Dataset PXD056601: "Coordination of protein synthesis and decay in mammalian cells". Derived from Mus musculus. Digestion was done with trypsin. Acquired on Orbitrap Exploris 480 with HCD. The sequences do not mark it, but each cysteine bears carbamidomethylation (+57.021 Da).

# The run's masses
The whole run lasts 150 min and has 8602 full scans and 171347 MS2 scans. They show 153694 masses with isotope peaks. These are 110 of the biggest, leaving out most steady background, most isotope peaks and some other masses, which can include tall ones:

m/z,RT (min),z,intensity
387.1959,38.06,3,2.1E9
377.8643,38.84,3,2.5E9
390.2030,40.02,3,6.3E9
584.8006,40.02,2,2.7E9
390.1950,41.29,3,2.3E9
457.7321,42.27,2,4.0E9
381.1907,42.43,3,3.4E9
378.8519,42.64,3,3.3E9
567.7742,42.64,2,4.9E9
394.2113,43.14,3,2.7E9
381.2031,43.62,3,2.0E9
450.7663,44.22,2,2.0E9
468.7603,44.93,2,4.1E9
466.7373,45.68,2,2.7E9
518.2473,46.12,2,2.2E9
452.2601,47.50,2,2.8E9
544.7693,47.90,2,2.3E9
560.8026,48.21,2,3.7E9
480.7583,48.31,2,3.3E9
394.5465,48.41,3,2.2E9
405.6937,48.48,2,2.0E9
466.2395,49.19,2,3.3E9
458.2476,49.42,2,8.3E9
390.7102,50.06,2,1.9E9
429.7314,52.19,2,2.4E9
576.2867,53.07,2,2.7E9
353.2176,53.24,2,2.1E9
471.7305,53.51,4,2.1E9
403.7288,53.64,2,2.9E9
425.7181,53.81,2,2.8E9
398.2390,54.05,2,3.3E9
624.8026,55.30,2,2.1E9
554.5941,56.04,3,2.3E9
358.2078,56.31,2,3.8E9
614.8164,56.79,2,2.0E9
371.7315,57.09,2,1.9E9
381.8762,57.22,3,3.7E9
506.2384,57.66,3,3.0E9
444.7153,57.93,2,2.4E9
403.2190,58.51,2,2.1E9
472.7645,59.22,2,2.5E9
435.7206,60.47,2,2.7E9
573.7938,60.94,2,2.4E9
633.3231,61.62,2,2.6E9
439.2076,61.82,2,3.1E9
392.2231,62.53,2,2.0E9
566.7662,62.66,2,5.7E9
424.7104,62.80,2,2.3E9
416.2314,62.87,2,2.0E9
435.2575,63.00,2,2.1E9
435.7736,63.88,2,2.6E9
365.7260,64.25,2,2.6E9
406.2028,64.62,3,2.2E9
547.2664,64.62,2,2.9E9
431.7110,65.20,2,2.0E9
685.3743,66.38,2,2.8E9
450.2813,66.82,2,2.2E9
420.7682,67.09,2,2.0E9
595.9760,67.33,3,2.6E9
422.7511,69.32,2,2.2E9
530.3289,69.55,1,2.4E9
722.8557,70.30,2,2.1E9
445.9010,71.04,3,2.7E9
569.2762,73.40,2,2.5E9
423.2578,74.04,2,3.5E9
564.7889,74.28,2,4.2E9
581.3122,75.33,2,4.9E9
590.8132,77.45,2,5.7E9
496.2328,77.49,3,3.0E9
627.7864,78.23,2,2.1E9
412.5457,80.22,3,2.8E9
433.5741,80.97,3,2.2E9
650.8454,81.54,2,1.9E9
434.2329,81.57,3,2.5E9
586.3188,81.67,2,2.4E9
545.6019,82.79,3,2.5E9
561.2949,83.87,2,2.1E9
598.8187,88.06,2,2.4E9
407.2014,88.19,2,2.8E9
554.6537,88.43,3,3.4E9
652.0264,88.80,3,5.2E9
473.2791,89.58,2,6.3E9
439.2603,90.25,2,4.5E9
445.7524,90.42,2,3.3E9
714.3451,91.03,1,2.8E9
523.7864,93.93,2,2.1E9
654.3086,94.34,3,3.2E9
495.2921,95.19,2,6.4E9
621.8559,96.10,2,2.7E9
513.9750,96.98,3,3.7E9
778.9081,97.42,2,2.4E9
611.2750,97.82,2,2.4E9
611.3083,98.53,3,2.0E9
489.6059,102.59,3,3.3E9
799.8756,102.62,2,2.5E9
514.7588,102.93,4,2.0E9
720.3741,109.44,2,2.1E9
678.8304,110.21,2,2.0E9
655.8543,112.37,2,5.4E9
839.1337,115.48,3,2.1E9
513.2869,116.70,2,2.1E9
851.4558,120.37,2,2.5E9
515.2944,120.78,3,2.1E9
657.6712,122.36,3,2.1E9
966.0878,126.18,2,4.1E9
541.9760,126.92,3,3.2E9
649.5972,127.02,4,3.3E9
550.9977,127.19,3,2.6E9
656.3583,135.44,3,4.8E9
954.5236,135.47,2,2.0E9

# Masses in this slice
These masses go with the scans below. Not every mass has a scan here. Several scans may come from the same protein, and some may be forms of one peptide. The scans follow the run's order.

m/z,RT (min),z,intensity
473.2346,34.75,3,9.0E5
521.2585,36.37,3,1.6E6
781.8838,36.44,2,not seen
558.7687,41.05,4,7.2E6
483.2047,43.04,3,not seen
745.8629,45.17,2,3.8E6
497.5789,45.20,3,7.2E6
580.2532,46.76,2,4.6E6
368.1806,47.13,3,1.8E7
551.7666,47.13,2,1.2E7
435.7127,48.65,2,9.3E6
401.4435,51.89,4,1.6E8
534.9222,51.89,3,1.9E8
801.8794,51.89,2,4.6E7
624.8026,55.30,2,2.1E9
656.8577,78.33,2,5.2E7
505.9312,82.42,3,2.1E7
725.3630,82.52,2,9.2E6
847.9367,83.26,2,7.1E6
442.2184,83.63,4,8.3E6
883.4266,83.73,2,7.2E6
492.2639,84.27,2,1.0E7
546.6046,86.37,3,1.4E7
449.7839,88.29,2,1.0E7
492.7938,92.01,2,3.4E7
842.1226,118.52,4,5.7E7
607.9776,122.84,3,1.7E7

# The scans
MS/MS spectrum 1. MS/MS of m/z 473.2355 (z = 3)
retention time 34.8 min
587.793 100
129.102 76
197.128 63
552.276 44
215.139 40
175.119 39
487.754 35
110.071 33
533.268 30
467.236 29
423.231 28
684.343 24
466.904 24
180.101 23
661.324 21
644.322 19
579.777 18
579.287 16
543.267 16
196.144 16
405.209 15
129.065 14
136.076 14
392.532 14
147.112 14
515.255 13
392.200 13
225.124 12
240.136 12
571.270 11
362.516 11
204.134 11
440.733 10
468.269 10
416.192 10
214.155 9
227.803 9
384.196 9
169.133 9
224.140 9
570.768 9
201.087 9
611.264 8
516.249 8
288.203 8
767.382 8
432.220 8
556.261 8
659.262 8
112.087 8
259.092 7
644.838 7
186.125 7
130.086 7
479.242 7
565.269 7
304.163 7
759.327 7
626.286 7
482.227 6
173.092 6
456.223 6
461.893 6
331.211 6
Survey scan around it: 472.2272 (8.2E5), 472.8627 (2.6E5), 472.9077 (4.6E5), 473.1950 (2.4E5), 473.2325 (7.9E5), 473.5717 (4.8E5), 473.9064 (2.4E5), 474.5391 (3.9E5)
Annotation:
  175.12 y(1) +R
  304.16 y(2) +E
  405.21 y(3) +T
  533.27 y(4) +Q
  661.32 y(5) +Q
  515.26 y(4)-H2O
  579.78 y(9)-H2O²⁺
  224.14 b(2)-H2O
  225.12 b(2)-NH3
  482.23 b(4)-H2O
  611.26 b(5)-H2O
  214.16 a(2)
  467.24 precursor-H2O³⁺
  112.09 imm(R-NH3)
Best candidate: QIEEEKQQTER (99%)

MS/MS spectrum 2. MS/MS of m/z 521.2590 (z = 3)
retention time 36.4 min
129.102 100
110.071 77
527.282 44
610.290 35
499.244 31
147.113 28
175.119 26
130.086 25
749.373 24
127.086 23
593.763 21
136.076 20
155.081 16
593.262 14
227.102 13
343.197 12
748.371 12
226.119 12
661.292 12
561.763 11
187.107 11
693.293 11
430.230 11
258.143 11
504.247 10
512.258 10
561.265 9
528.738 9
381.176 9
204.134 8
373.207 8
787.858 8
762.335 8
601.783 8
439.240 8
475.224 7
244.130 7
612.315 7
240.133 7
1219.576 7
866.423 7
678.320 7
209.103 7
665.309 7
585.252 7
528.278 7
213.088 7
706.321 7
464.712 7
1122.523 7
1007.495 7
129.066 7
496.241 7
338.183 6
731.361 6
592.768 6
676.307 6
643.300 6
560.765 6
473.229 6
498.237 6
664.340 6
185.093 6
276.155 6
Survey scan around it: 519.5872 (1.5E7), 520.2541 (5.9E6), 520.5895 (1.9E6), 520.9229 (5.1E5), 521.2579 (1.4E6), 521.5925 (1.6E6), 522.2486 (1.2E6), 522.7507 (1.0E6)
Annotation:
  147.11 y(1) +K
  276.16 y(2) +E
  373.21 y(3) +P
  187.11 y(3)²⁺
  430.23 y(4) +G
  527.28 y(5) +P
  664.34 y(6) +H
  1007.50 y(9) +SQQ
  504.25 y(9)²⁺
  1122.52 y(10) +D
  561.76 y(10)²⁺
  1219.58 y(11) +P
  610.29 y(11)²⁺
  244.13 b(2) +KD
  343.20 b(3) +V
  129.10 y(1)-H2O
  130.09 y(1)-NH3
  258.14 y(2)-H2O
  601.78 y(11)-NH3²⁺
  226.12 b(2)-H2O
  227.10 b(2)-NH3
  127.09 internal PG-CO
  155.08 internal PG
  185.09 internal PD-CO
  213.09 internal PD
  381.18 internal PGPE
  693.29 internal PDSQQH
  110.07 imm(H)
Best candidate: KDVPDSQQHPGPEK (99%)

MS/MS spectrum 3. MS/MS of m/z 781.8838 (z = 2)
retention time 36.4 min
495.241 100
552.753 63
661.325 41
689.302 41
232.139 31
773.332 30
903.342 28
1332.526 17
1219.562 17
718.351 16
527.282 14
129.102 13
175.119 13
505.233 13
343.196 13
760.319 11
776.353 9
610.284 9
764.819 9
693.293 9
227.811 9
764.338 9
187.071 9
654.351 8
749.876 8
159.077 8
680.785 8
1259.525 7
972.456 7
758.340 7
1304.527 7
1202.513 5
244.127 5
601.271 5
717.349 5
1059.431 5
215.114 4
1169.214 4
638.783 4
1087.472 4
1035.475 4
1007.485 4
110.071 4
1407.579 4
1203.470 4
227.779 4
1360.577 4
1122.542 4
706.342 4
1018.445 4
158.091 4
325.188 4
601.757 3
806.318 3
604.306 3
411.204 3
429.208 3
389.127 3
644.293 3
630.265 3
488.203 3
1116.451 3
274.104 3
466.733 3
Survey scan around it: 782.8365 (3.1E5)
Annotation:
  527.28 y(5)
  1007.49 y(9)
  1219.56 y(11) +PD
  610.28 y(11)²⁺
  244.13 b(2) +KD
  343.20 b(3) +V
  1035.48 b(9)
  129.10 y(1)-H2O
  495.24 y(9)-H2O²⁺
  552.75 y(10)-H2O²⁺
  325.19 b(3)-H2O
  1018.45 b(9)-NH3
  693.29 internal PDSQQH
  110.07 imm(H)
Best candidate: KDVPDSQQHPGPEK isolated at M+1 (60%)

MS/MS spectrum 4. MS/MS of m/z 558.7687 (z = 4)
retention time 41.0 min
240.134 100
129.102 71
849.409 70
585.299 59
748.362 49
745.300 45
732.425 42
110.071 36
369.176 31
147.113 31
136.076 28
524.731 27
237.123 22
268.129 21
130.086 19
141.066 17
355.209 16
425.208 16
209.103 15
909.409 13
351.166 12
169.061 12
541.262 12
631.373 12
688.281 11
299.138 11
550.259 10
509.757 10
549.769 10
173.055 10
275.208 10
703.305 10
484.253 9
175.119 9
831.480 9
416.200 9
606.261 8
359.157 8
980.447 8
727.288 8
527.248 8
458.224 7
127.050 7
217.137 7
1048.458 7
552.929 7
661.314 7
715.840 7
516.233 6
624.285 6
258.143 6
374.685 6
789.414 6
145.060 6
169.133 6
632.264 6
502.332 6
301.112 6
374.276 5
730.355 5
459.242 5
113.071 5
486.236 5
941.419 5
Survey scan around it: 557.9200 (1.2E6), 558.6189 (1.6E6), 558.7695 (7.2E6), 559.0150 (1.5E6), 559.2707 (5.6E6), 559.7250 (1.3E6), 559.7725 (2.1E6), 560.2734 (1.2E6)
Annotation: none
Best candidate: unidentified
Some peaks fit a peptide that may have been co-isolated: GDEKEEGPVTEQVKK, 3+, precursor 558.29. Ions: y(1) 147.11, b(2) 173.06, y(2) 275.21, y(3) 374.28, y(4) 502.33, y(5) 631.37, b(6) 688.28, y(6) 732.43, b(7) 745.30, b(9) 941.42

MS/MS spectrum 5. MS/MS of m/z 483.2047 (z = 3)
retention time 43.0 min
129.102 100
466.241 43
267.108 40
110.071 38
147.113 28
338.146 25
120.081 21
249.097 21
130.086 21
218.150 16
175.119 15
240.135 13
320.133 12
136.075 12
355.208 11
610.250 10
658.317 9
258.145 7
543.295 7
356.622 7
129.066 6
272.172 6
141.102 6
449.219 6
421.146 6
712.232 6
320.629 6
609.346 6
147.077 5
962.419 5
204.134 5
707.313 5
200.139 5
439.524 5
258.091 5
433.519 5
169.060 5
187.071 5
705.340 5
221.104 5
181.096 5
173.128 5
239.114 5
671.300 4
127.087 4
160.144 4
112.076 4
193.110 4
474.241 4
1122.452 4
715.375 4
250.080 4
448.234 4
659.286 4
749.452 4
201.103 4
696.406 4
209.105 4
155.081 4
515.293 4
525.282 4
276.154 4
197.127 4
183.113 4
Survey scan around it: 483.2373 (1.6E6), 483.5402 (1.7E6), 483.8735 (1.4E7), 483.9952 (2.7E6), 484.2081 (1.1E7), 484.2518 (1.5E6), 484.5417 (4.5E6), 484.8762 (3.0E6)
Annotation:
  147.11 y(1) +K
  276.15 y(2) +E
  671.30 y(5) +HEE
  962.42 y(7) +YQ
  1122.45 y(8) +C
  610.25 y(9)²⁺ +P
  439.52 y(10)³⁺ +P
  129.10 y(1)-H2O
  130.09 y(1)-NH3
  258.15 y(2)-H2O
  201.10 a(2)
  110.07 imm(H)
  136.08 imm(Y)
Best candidate: MPPCYQHEEEK (99%)

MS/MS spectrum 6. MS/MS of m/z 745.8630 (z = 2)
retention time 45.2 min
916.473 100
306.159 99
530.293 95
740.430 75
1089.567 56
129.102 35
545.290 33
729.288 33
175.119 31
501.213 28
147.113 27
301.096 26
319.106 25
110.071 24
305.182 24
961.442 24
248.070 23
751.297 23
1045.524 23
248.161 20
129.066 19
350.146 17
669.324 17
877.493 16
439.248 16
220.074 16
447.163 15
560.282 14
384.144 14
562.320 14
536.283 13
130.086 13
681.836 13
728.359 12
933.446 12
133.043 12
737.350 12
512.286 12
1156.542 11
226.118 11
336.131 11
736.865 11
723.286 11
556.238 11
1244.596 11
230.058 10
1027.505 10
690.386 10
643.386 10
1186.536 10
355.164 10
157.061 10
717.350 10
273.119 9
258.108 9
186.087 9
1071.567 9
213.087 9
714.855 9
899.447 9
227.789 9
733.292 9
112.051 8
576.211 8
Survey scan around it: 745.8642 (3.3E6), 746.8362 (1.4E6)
Annotation:
  147.11 y(1) +K
  248.16 y(2) +T
  305.18 y(3) +G
  530.29 y(5) +PQ
  740.43 y(7) +PL
  877.49 y(8) +H
  439.25 y(8)²⁺
  1089.57 y(10) +PD
  545.29 y(10)²⁺
  681.84 y(13)²⁺ +GSE
  717.35 y(14)²⁺ +A
  129.07 b(2) +GA
  186.09 b(3) +G
  273.12 b(4) +S
  751.30 b(8)
  961.44 b(10) +PL
  129.10 y(1)-H2O
  130.09 y(1)-NH3
  512.29 y(5)-H2O
  536.28 y(10)-H2O²⁺
  733.29 b(8)-H2O
  933.45 a(10)
  736.87 precursor-H2O²⁺
  737.35 precursor-NH3²⁺
  213.09 internal PD
  226.12 internal PQ
  350.15 internal PDH
  560.28 internal PDHPL
  110.07 imm(H)
Best candidate: GAGSEPDHPLPQGTK (99%)

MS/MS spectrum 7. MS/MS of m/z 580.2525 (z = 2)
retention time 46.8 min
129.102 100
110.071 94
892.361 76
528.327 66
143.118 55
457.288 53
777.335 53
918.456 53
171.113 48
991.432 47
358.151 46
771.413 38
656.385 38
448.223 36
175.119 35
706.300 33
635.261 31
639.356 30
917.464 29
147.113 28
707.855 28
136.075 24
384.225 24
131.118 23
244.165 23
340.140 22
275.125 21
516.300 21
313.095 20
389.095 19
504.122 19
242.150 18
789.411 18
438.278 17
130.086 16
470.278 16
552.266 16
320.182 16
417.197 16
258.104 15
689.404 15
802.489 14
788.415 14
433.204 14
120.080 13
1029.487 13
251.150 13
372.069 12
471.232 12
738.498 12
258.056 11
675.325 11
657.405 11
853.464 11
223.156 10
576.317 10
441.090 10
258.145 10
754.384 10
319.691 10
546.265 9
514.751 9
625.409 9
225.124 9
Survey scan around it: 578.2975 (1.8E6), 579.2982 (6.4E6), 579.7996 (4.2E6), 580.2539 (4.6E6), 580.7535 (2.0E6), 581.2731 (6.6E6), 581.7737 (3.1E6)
Annotation: none
Best candidate: no reliable match

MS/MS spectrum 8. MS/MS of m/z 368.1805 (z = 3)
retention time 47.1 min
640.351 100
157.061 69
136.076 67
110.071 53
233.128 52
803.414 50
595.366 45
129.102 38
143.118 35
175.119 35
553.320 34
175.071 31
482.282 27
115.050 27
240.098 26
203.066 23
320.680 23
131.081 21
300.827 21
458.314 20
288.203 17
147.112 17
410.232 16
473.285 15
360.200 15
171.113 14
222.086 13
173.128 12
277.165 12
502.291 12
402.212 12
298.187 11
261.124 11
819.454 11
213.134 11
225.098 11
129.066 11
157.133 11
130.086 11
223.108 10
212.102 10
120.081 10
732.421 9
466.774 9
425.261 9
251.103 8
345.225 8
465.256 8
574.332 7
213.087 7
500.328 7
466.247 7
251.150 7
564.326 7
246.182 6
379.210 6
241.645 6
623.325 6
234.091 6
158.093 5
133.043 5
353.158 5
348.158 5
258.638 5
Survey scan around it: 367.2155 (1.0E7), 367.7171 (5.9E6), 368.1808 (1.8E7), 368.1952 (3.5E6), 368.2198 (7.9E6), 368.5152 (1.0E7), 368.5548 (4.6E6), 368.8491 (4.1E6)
Annotation:
  175.12 y(1) +R
  288.20 y(2) +L
  425.26 y(3) +H
  213.13 y(3)²⁺
  482.28 y(4) +G
  241.65 y(4)²⁺
  553.32 y(5) +A
  277.17 y(5)²⁺
  640.35 y(6) +S
  320.68 y(6)²⁺
  803.41 y(7) +Y
  402.21 y(7)²⁺
  300.83 y(8)³⁺ +P
  203.07 b(2) +SD
  158.09 y(1)-NH3
  465.26 y(4)-NH3
  623.33 y(6)-NH3
  175.07 a(2)
  129.07 internal AG
  213.09 internal DP
  223.11 internal YS-CO
  233.13 internal PY-CO
  251.10 internal YS
  251.15 internal HL
  261.12 internal PY
  353.16 internal SAGH
  379.21 internal AGHL
  110.07 imm(H)
  136.08 imm(Y)
Best candidate: SDPYSAGHLR (99%)

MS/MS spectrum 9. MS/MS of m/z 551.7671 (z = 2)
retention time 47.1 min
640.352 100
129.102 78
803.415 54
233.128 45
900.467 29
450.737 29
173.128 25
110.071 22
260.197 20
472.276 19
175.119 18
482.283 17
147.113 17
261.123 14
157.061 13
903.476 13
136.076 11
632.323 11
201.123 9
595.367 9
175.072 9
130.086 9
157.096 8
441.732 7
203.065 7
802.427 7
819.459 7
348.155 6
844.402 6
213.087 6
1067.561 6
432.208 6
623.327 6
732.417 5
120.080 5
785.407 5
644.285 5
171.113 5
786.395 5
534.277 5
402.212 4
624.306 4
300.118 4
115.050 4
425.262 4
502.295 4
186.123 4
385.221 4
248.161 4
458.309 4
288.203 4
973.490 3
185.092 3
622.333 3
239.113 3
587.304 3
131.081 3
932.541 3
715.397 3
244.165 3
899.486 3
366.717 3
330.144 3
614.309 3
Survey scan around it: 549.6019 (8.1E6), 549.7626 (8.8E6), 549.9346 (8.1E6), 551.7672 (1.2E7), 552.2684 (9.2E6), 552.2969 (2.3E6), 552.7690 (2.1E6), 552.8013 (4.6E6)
The same neutral mass as scan 8, in a different charge state and at about the same time. Recurring here: scan 8's b(2), y(1), y(2), y(3), y(4), y(6), y(7) and y(7)²⁺.
Annotation:
  175.12 y(1) +R
  288.20 y(2) +L
  425.26 y(3) +H
  482.28 y(4) +G
  640.35 y(6) +SA
  803.42 y(7) +Y
  402.21 y(7)²⁺
  900.47 y(8) +P
  450.74 y(8)²⁺
  203.07 b(2) +SD
  300.12 b(3) +P
  623.33 y(6)-NH3
  785.41 y(7)-H2O
  786.40 y(7)-NH3
  441.73 y(8)-H2O²⁺
  175.07 a(2)
  185.09 internal DP-CO
  213.09 internal DP
  233.13 internal PY-CO
  261.12 internal PY
  330.14 internal PYS-H2O
  348.16 internal PYS
  110.07 imm(H)
  136.08 imm(Y)
Best candidate: SDPYSAGHLR (99%)

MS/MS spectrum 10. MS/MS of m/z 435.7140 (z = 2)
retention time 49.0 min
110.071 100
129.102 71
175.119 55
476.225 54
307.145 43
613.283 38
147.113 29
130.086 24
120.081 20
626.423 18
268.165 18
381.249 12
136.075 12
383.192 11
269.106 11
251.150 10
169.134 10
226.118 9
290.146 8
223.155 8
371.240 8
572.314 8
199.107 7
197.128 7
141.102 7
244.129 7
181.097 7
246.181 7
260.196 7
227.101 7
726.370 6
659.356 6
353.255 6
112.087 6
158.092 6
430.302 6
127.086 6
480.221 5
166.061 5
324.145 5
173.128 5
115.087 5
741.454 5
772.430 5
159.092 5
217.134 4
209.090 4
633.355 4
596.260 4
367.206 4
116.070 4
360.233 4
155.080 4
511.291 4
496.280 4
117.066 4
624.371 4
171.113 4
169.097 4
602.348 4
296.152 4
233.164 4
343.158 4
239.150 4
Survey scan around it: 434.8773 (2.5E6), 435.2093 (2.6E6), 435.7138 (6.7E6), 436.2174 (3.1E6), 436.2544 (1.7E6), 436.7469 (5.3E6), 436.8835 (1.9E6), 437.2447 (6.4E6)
Annotation:
  175.12 y(1) +R
  290.15 y(2) +D
  476.23 y(3) +W
  613.28 y(4) +H
  307.15 y(4)²⁺
  726.37 y(5) +L
  158.09 y(1)-NH3
  596.26 y(4)-NH3
  117.07 a(2)
  223.16 internal LH-CO
  251.15 internal LH
  296.15 internal HW-CO
  324.15 internal HW
  110.07 imm(H)
  112.09 imm(R-NH3)
  159.09 imm(W)
Best candidate: GSLHWDR (98%)
Looks chimeric with: KDPVAIVK, 2+, precursor 435.28. Ions: y(1) 147.11, b(2) 244.13, y(2) 246.18, y(4) 430.30, b(6) 624.37, y(6) 626.42, y(7) 741.45

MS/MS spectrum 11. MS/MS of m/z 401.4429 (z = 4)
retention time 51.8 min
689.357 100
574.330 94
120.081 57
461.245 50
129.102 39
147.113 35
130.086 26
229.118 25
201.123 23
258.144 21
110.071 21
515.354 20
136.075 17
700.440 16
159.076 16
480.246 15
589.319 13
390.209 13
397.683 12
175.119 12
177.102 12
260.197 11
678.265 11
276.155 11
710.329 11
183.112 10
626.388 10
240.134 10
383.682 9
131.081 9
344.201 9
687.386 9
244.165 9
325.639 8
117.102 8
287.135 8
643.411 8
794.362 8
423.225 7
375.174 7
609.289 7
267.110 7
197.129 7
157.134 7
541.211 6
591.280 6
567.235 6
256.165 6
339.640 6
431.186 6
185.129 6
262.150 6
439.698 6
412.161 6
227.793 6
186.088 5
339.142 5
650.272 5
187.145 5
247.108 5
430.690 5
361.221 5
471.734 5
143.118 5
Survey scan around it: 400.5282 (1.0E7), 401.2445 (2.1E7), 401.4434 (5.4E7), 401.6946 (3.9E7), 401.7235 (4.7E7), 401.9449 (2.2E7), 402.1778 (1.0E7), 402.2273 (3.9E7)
Annotation:
  147.11 y(1) +K
  276.16 y(2) +E
  423.23 y(3) +F
  480.25 y(4) +G
  609.29 y(5) +E
  710.33 y(6) +T
  794.36 b(6)
  397.68 b(6)²⁺
  375.17 b(9)³⁺ +VTE
  129.10 y(1)-H2O
  130.09 y(1)-NH3
  258.14 y(2)-H2O
  591.28 y(5)-H2O
  567.24 internal YHEH
  110.07 imm(H)
  120.08 imm(F)
  136.08 imm(Y)
Best candidate: VQYHEHVTEGFEK (99%)

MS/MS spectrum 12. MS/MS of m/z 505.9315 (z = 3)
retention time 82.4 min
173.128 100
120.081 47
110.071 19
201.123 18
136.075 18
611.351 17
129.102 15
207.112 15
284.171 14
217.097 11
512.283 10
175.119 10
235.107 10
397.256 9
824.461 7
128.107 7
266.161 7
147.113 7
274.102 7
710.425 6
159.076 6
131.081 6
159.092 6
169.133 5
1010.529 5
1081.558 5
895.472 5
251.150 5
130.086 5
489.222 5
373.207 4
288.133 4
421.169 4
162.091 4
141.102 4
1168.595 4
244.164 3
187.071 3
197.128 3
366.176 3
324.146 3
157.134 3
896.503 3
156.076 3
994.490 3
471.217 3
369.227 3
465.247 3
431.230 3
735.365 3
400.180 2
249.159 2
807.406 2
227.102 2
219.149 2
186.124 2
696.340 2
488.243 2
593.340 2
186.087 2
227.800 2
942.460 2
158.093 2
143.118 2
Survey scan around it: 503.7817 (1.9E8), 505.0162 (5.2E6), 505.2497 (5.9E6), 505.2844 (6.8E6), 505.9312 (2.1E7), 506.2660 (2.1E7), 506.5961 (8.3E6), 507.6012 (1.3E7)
Annotation:
  147.11 y(1) +K
  284.17 y(2) +H
  397.26 y(3) +L
  512.28 y(4) +D
  611.35 y(5) +V
  710.43 y(6) +V
  824.46 y(7) +N
  1010.53 y(9) +DA
  1081.56 y(10) +A
  1168.60 y(11) +S
  201.12 b(2) +TV
  129.10 y(1)-H2O
  130.09 y(1)-NH3
  266.16 y(2)-H2O
  593.34 y(5)-H2O
  173.13 a(2)
  131.08 internal SA-CO
  158.09 internal AN-CO
  159.08 internal SA
  186.09 internal AN
  187.07 internal AD
  207.11 internal FS-CO
  217.10 internal FS-H2O
  235.11 internal FS
  251.15 internal LH
  274.10 internal SAD
  366.18 internal DLH
  400.18 internal DANV
  421.17 internal FSAD
  465.25 internal VDLH
  110.07 imm(H)
  120.08 imm(F)
Best candidate: TVFSADANVVDLHK (99%)

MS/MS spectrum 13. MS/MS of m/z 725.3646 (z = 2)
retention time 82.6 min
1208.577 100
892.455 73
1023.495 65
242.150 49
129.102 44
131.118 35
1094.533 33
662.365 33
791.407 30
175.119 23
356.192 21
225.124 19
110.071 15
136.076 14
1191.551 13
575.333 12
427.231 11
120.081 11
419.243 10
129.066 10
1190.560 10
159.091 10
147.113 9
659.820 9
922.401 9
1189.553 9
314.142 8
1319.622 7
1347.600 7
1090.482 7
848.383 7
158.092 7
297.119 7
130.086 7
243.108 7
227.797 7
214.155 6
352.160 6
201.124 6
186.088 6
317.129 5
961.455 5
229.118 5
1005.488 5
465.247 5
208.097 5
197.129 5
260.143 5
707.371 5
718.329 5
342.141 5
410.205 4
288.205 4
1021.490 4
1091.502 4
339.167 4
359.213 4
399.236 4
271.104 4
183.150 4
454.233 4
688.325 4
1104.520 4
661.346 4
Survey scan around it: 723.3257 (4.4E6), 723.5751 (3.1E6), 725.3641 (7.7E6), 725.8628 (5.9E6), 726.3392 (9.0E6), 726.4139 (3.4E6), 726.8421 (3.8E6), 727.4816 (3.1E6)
Annotation:
  175.12 y(1) +R
  288.21 y(2) +L
  419.24 y(3) +M
  575.33 y(5) +GV
  662.37 y(6) +S
  791.41 y(7) +E
  892.46 y(8) +T
  1023.50 y(9) +M
  1094.53 y(10) +A
  1208.58 y(11) +N
  242.15 b(2) +LQ
  356.19 b(3) +N
  427.23 b(4) +A
  158.09 y(1)-NH3
  1005.49 y(9)-H2O
  1190.56 y(11)-H2O
  1191.55 y(11)-NH3
  659.82 y(12)-H2O²⁺
  225.12 b(2)-NH3
  339.17 b(3)-NH3
  410.21 b(4)-NH3
  214.16 a(2)
  399.24 a(4)
  186.09 internal NA
  243.11 internal QN
  317.13 internal NAM
Best candidate: LQNAMTESGVMLR (99%)

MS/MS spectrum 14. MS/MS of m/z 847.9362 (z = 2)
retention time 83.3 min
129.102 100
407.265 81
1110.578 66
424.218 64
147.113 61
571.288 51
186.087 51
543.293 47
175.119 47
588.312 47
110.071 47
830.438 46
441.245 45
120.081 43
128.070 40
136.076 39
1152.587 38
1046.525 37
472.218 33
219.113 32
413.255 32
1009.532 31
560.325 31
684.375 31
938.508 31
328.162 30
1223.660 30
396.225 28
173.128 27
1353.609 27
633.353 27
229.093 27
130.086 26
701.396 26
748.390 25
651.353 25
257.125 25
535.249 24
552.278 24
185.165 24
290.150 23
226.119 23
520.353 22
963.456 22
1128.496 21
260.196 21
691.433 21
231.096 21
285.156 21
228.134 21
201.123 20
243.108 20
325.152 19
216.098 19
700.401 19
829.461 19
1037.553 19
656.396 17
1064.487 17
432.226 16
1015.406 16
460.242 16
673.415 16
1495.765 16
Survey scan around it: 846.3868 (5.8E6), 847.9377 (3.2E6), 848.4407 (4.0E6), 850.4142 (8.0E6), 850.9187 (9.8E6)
Annotation:
  147.11 y(1) +K
  424.22 y(3) +NY
  552.28 y(4) +Q
  651.35 y(5) +V
  1009.53 y(9)
  1110.58 y(10) +T
  1223.66 y(11) +I
  186.09 b(2) +GQ
  257.13 b(3) +A
  472.22 b(5) +SQ
  129.10 y(1)-H2O
  130.09 y(1)-NH3
  535.25 y(4)-NH3
  136.08 imm(Y)
Best candidate: GQASQITASSLVQNYK (99%)

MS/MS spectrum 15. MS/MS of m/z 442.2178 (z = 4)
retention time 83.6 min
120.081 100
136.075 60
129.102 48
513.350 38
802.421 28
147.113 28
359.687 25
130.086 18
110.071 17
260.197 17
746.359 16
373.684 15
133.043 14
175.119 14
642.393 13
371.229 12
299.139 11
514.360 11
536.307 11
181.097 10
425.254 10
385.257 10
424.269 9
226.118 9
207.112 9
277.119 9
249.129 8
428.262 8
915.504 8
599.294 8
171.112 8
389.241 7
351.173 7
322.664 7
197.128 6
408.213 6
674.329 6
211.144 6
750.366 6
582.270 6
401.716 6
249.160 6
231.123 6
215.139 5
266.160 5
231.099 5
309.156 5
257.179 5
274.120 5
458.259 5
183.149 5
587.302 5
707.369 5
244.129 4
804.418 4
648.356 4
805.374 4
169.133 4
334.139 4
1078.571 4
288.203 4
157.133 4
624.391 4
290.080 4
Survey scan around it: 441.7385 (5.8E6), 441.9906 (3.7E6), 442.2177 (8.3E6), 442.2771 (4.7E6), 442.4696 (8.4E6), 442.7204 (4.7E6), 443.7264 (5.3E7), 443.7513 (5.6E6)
Annotation:
  147.11 y(1) +K
  260.20 y(2) +L
  389.24 y(3) +E
  536.31 y(4) +F
  707.37 y(6) +GN
  266.16 b(2) +KH
  599.29 b(5) +FEG
  746.36 b(6) +F
  373.68 b(6)²⁺
  129.10 y(1)-H2O
  130.09 y(1)-NH3
  371.23 y(3)-H2O
  805.37 y(7)-NH3
  582.27 b(5)-NH3
  334.14 internal FEG
  110.07 imm(H)
  120.08 imm(F)
Best candidate: KHFEGFPTDGNFELK (99%)
Looks chimeric with: VDKITEYLCEPLRK, 4+, precursor 441.74. Ions: y(4) 513.35, y(5) 642.39, y(6) 802.42, y(7) 915.50, y(8) 1078.57

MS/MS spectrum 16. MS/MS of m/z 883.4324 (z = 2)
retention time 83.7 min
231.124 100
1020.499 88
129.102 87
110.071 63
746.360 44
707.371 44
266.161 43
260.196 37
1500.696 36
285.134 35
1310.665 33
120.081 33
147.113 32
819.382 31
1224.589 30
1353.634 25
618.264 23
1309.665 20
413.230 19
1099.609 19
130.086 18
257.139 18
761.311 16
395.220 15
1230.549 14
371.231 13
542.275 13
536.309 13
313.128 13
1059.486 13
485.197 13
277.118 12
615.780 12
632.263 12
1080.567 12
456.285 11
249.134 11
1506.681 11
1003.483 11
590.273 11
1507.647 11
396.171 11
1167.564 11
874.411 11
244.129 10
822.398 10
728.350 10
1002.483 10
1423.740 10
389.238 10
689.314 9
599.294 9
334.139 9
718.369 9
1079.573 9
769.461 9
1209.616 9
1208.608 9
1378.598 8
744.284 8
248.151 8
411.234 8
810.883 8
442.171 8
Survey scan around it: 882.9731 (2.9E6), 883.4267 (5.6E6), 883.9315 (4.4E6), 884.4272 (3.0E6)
Same neutral mass as scan 15, in a different charge state and at about the same time. The peaks in common include scan 15's b(2), b(5), b(6), y(1), y(2), y(3), y(4) and y(6).
Annotation:
  147.11 y(1) +K
  260.20 y(2) +L
  389.24 y(3) +E
  536.31 y(4) +F
  707.37 y(6) +GN
  822.40 y(7) +D
  1020.50 y(9) +PT
  1167.56 y(10) +F
  1224.59 y(11) +G
  1353.63 y(12) +E
  1500.70 y(13) +F
  819.38 y(14)²⁺ +H
  266.16 b(2) +KH
  413.23 b(3) +F
  542.28 b(4) +E
  599.29 b(5) +G
  746.36 b(6) +F
  1059.49 b(9) +PTD
  1230.55 b(11) +GN
  615.78 b(11)²⁺
  689.31 b(12)²⁺ +F
  129.10 y(1)-H2O
  130.09 y(1)-NH3
  371.23 y(3)-H2O
  1002.48 y(9)-H2O
  248.15 b(2)-H2O
  249.13 b(2)-NH3
  395.22 b(3)-H2O
  728.35 b(6)-H2O
  718.37 a(6)
  257.14 internal HF-CO
  277.12 internal FE
  285.13 internal HF
  334.14 internal FEG
  485.20 internal PTDGN
  632.26 internal PTDGNF
  110.07 imm(H)
  120.08 imm(F)
  1003.48 y(9)-H2O+i
Best candidate: KHFEGFPTDGNFELK (99%)

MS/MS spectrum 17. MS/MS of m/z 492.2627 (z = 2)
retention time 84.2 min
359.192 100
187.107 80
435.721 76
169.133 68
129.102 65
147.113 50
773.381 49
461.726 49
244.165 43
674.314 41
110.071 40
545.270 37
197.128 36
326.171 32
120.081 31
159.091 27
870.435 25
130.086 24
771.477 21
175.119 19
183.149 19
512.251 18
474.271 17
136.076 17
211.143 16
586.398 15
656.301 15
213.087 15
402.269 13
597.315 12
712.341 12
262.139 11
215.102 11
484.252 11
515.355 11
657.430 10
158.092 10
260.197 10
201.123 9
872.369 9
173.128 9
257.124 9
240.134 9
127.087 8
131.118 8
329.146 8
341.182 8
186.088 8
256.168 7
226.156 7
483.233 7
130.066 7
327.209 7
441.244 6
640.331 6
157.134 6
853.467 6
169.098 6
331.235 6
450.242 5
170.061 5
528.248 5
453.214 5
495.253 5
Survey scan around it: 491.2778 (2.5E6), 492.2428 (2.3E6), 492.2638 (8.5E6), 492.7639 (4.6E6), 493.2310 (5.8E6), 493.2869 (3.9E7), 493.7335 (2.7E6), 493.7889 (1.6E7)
Annotation:
  147.11 y(1) +K
  262.14 y(2) +D
  359.19 y(3) +P
  545.27 y(4) +W
  674.31 y(5) +E
  773.38 y(6) +V
  870.44 y(7) +P
  435.72 y(7)²⁺
  211.14 b(2) +LP
  129.10 y(1)-H2O
  130.09 y(1)-NH3
  341.18 y(3)-H2O
  528.25 y(4)-NH3
  656.30 y(5)-H2O
  329.15 y(5)-NH3²⁺
  183.15 a(2)
  326.17 internal PVE
  512.25 internal PVEW
  159.09 imm(W)
Best candidate: LPVEWPDK (99%)
Looks chimeric with: LCDFGFAR, 2+, precursor 493.23. Ions: y(1) 175.12, y(4) 450.24, y(5) 597.32, y(6) 712.34, y(7) 872.37

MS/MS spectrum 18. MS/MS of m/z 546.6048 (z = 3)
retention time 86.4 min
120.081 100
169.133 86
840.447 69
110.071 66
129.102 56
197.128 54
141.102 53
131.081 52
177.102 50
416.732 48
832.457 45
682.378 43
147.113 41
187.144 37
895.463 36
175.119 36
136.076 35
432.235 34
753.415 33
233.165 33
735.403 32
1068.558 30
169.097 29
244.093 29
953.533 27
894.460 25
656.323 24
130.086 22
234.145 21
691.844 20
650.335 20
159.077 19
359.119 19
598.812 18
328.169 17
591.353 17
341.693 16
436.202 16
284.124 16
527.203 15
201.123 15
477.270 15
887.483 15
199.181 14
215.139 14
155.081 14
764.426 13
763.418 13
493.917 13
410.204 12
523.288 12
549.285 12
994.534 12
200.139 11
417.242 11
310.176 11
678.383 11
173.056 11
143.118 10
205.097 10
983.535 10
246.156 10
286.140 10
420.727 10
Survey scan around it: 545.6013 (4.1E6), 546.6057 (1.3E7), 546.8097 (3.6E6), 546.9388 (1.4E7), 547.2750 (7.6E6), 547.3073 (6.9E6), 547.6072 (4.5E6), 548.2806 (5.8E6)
Annotation:
  175.12 y(1) +R
  246.16 y(2) +A
  432.24 y(3) +W
  682.38 y(5) +HL
  341.69 y(5)²⁺
  753.42 y(6) +A
  840.45 y(7) +S
  420.73 y(7)²⁺
  953.53 y(8) +L
  477.27 y(8)²⁺
  1068.56 y(9) +D
  598.81 y(11)²⁺ +GA
  656.32 y(12)²⁺ +D
  691.84 y(13)²⁺ +A
  493.92 y(14)³⁺ +P
  159.08 b(2) +SA
  131.08 a(2)
  244.09 internal ADG
  284.12 internal PAD
  359.12 internal DGAD
  110.07 imm(H)
Best candidate: SAPADGADLSAHLWAR (99%)

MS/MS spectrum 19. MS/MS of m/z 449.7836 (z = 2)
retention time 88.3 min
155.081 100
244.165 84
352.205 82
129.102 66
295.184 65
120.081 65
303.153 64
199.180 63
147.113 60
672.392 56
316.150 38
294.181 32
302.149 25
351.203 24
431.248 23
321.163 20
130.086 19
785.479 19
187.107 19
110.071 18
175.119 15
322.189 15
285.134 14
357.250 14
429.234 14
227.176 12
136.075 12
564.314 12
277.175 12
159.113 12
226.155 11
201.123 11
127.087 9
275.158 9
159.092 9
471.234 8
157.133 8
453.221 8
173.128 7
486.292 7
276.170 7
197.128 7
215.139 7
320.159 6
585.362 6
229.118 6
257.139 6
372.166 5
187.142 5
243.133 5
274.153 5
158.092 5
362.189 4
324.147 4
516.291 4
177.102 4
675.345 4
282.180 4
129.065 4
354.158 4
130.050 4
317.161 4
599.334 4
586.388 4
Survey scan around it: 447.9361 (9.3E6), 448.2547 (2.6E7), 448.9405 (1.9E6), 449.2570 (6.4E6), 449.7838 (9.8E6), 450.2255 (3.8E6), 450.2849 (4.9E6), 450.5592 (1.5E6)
Annotation:
  147.11 y(1) +K
  244.17 y(2) +P
  357.25 y(3) +L
  486.29 y(4) +E
  585.36 y(5) +V
  672.39 y(6) +S
  785.48 y(7) +L
  227.18 b(2) +IL
  129.10 y(1)-H2O
  130.09 y(1)-NH3
  226.16 y(2)-H2O
  199.18 a(2)
  316.15 internal SVE
  429.23 internal LSVE
Best candidate: ILSVELPK (99%)

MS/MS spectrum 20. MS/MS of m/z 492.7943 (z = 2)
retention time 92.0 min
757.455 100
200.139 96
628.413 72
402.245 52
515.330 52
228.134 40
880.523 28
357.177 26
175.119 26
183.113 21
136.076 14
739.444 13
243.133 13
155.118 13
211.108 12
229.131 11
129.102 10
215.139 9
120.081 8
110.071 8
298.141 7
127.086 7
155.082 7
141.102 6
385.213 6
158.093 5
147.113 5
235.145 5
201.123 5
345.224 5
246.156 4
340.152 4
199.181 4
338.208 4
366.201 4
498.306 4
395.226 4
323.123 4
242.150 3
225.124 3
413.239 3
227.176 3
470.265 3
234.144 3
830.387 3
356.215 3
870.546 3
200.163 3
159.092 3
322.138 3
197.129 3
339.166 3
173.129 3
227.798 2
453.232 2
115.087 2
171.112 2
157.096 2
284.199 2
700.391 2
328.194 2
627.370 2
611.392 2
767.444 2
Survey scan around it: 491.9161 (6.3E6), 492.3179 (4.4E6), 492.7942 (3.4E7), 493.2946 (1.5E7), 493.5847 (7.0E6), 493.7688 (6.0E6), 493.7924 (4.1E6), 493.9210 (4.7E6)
Annotation:
  175.12 y(1) +R
  246.16 y(2) +A
  345.22 y(3) +V
  402.25 y(4) +G
  515.33 y(5) +L
  628.41 y(6) +L
  757.46 y(7) +E
  870.55 y(8) +L
  228.13 b(2) +NL
  357.18 b(3) +E
  470.27 b(4) +L
  158.09 y(1)-NH3
  229.13 y(2)-NH3
  328.19 y(3)-NH3
  498.31 y(5)-NH3
  611.39 y(6)-NH3
  211.11 b(2)-NH3
  339.17 b(3)-H2O
  340.15 b(3)-NH3
  453.23 b(4)-NH3
  200.14 a(2)
  129.10 internal GV-CO
  157.10 internal GV
  171.11 internal LG
  199.18 internal LL-CO
  215.14 internal LE-CO
  225.12 internal LE-H2O
  227.18 internal LL
  243.13 internal LE
  284.20 internal LLG
  338.21 internal LEL-H2O
  356.22 internal LEL
  413.24 internal ELLG
Best candidate: NLELLGVAR (99%)

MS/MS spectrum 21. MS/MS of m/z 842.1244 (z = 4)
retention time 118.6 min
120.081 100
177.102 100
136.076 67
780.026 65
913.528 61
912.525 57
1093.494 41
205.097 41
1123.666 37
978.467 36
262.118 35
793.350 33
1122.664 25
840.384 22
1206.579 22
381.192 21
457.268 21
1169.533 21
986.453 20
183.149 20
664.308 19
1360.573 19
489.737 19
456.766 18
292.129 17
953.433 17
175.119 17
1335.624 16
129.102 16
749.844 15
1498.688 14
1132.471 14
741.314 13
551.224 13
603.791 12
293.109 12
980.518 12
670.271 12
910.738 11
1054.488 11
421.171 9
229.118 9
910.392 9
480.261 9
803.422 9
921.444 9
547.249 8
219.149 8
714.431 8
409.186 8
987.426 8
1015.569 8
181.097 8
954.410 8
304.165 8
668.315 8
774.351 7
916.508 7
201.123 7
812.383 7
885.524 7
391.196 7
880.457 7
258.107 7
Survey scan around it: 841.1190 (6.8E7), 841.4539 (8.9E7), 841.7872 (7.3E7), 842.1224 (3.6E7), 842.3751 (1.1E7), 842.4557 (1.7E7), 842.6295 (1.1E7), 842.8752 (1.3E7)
Annotation:
  175.12 y(1) +R
  304.17 y(2) +E
  391.20 y(3) +S
  551.22 y(4) +C
  664.31 y(5) +L
  793.35 y(6) +E
  921.44 y(7) +K
  978.47 y(8) +G
  489.74 y(8)²⁺
  1093.49 y(9) +D
  547.25 y(9)²⁺
  1206.58 y(10) +L
  603.79 y(10)²⁺
  1335.62 y(11) +E
  668.32 y(11)²⁺
  1498.69 y(12) +Y
  749.84 y(12)²⁺
  1169.53 y(20)²⁺
  780.03 y(20)³⁺
  205.10 b(2) +GF
  262.12 b(3) +G
  409.19 b(4) +F
  177.10 a(2)
  381.19 a(4)
  201.12 internal VE-CO
  229.12 internal VE
  120.08 imm(F)
  136.08 imm(Y)
Best candidate: GFGFVEFEDPRDADDAVYELDGKELCSER (99%)

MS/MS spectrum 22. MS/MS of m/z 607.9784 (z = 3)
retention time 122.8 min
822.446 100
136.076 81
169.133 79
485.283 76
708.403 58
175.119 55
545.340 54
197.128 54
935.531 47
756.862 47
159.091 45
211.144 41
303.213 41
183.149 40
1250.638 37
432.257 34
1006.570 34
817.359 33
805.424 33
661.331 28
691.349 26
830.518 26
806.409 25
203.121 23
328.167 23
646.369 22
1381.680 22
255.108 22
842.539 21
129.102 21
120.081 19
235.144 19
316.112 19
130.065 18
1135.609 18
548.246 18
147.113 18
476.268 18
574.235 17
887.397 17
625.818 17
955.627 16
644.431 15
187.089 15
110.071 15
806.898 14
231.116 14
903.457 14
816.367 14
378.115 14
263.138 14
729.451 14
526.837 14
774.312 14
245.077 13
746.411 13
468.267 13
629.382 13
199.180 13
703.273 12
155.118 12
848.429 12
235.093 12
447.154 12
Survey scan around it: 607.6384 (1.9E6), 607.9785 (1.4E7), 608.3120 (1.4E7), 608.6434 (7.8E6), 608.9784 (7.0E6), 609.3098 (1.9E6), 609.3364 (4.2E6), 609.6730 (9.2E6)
Annotation:
  175.12 y(1) +R
  303.21 y(2) +K
  432.26 y(3) +E
  545.34 y(4) +L
  708.40 y(5) +Y
  822.45 y(6) +N
  935.53 y(7) +L
  468.27 y(7)²⁺
  1006.57 y(8) +A
  1135.61 y(9) +E
  1250.64 y(10) +D
  625.82 y(10)²⁺
  1381.68 y(11) +M
  691.35 y(11)²⁺
  756.86 y(12)²⁺ +M
  211.14 b(2) +LP
  816.37 b(7)
  887.40 b(8) +A
  805.42 y(6)-NH3
  183.15 a(2)
  169.13 internal PV-CO
  197.13 internal PV
  203.12 internal VM-CO
  231.12 internal VM
  245.08 internal DE
  316.11 internal DEA
  328.17 internal PVM
  378.12 internal MMD
  447.15 internal MDEA
  574.24 internal PVMMD
  136.08 imm(Y)
Best candidate: LPVMMDEALNYLEKR (99%)

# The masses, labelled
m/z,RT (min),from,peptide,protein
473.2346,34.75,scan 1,QIEEEKQQTER,Pnisr
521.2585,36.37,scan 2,KDVPDSQQHPGPEK,Brd4
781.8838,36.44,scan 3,KDVPDSQQHPGPEK isolated at M+1 (uncertain),"Brd4, if the peptide is right"
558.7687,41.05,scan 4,unknown,-
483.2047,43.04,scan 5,MPPCYQHEEEK,Alg5
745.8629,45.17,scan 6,GAGSEPDHPLPQGTK,Gins3
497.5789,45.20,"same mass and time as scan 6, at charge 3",GAGSEPDHPLPQGTK,Gins3
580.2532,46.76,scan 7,unknown,-
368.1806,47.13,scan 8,SDPYSAGHLR,Brd4
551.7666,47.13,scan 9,SDPYSAGHLR,Brd4
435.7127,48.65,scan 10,GSLHWDR,Nt5dc2
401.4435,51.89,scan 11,VQYHEHVTEGFEK,a variant or close relative of Ptgr1
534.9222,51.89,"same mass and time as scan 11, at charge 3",VQYHEHVTEGFEK,a variant or close relative of Ptgr1
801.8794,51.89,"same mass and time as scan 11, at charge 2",VQYHEHVTEGFEK,a variant or close relative of Ptgr1
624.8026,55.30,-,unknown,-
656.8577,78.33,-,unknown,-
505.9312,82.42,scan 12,TVFSADANVVDLHK,Gins3
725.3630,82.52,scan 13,LQNAMTESGVMLR,Mrpl18
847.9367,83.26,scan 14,GQASQITASSLVQNYK,Gins3
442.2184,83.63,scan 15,KHFEGFPTDGNFELK,Ptgr1
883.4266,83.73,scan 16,KHFEGFPTDGNFELK,Ptgr1
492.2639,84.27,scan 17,LPVEWPDK,Ptgr1
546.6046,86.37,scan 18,SAPADGADLSAHLWAR,Nt5dc2
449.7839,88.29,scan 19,ILSVELPK,Gins3
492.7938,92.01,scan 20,NLELLGVAR,Mrpl18
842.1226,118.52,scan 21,GFGFVEFEDPRDADDAVYELDGKELCSER,Srsf5
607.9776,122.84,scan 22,LPVMMDEALNYLEKR,Alg5

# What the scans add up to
- Scans 2, 8 and 9: 2 peptides of Bromodomain-containing protein 4 (Brd4, Q9ESU6). These scans cover residues 334-347 and 1054-1063 of its 1400 residues. Scan 3 may belong here too.
- Scans 5 and 22: 2 peptides of Dolichyl-phosphate beta-glucosyltransferase (Alg5, Q9DB25). These scans cover residues 34-44 and 80-94 of its 324 residues.
- Scans 6, 12, 14 and 19: 4 peptides of DNA replication complex GINS protein PSF3 (Gins3, Q9CY94). These scans cover residues 51-65, 83-90, 98-111 and 192-207 of its 216 residues.
- Scans 10 and 18: 2 peptides of 5'-nucleotidase domain containing 2 (Nt5dc2, A0A2I3BR81). These scans cover residues 49-64 and 351-357 of its 553 residues.
- Scans 11, 15, 16 and 17: 3 peptides of Prostaglandin reductase 1 (Ptgr1, Q91YR9) or of its close relatives.
- Scans 13 and 20: 2 peptides of Large ribosomal subunit protein uL18m (Mrpl18, Q9CQL5). These scans cover residues 55-63 and 161-173 of its 180 residues.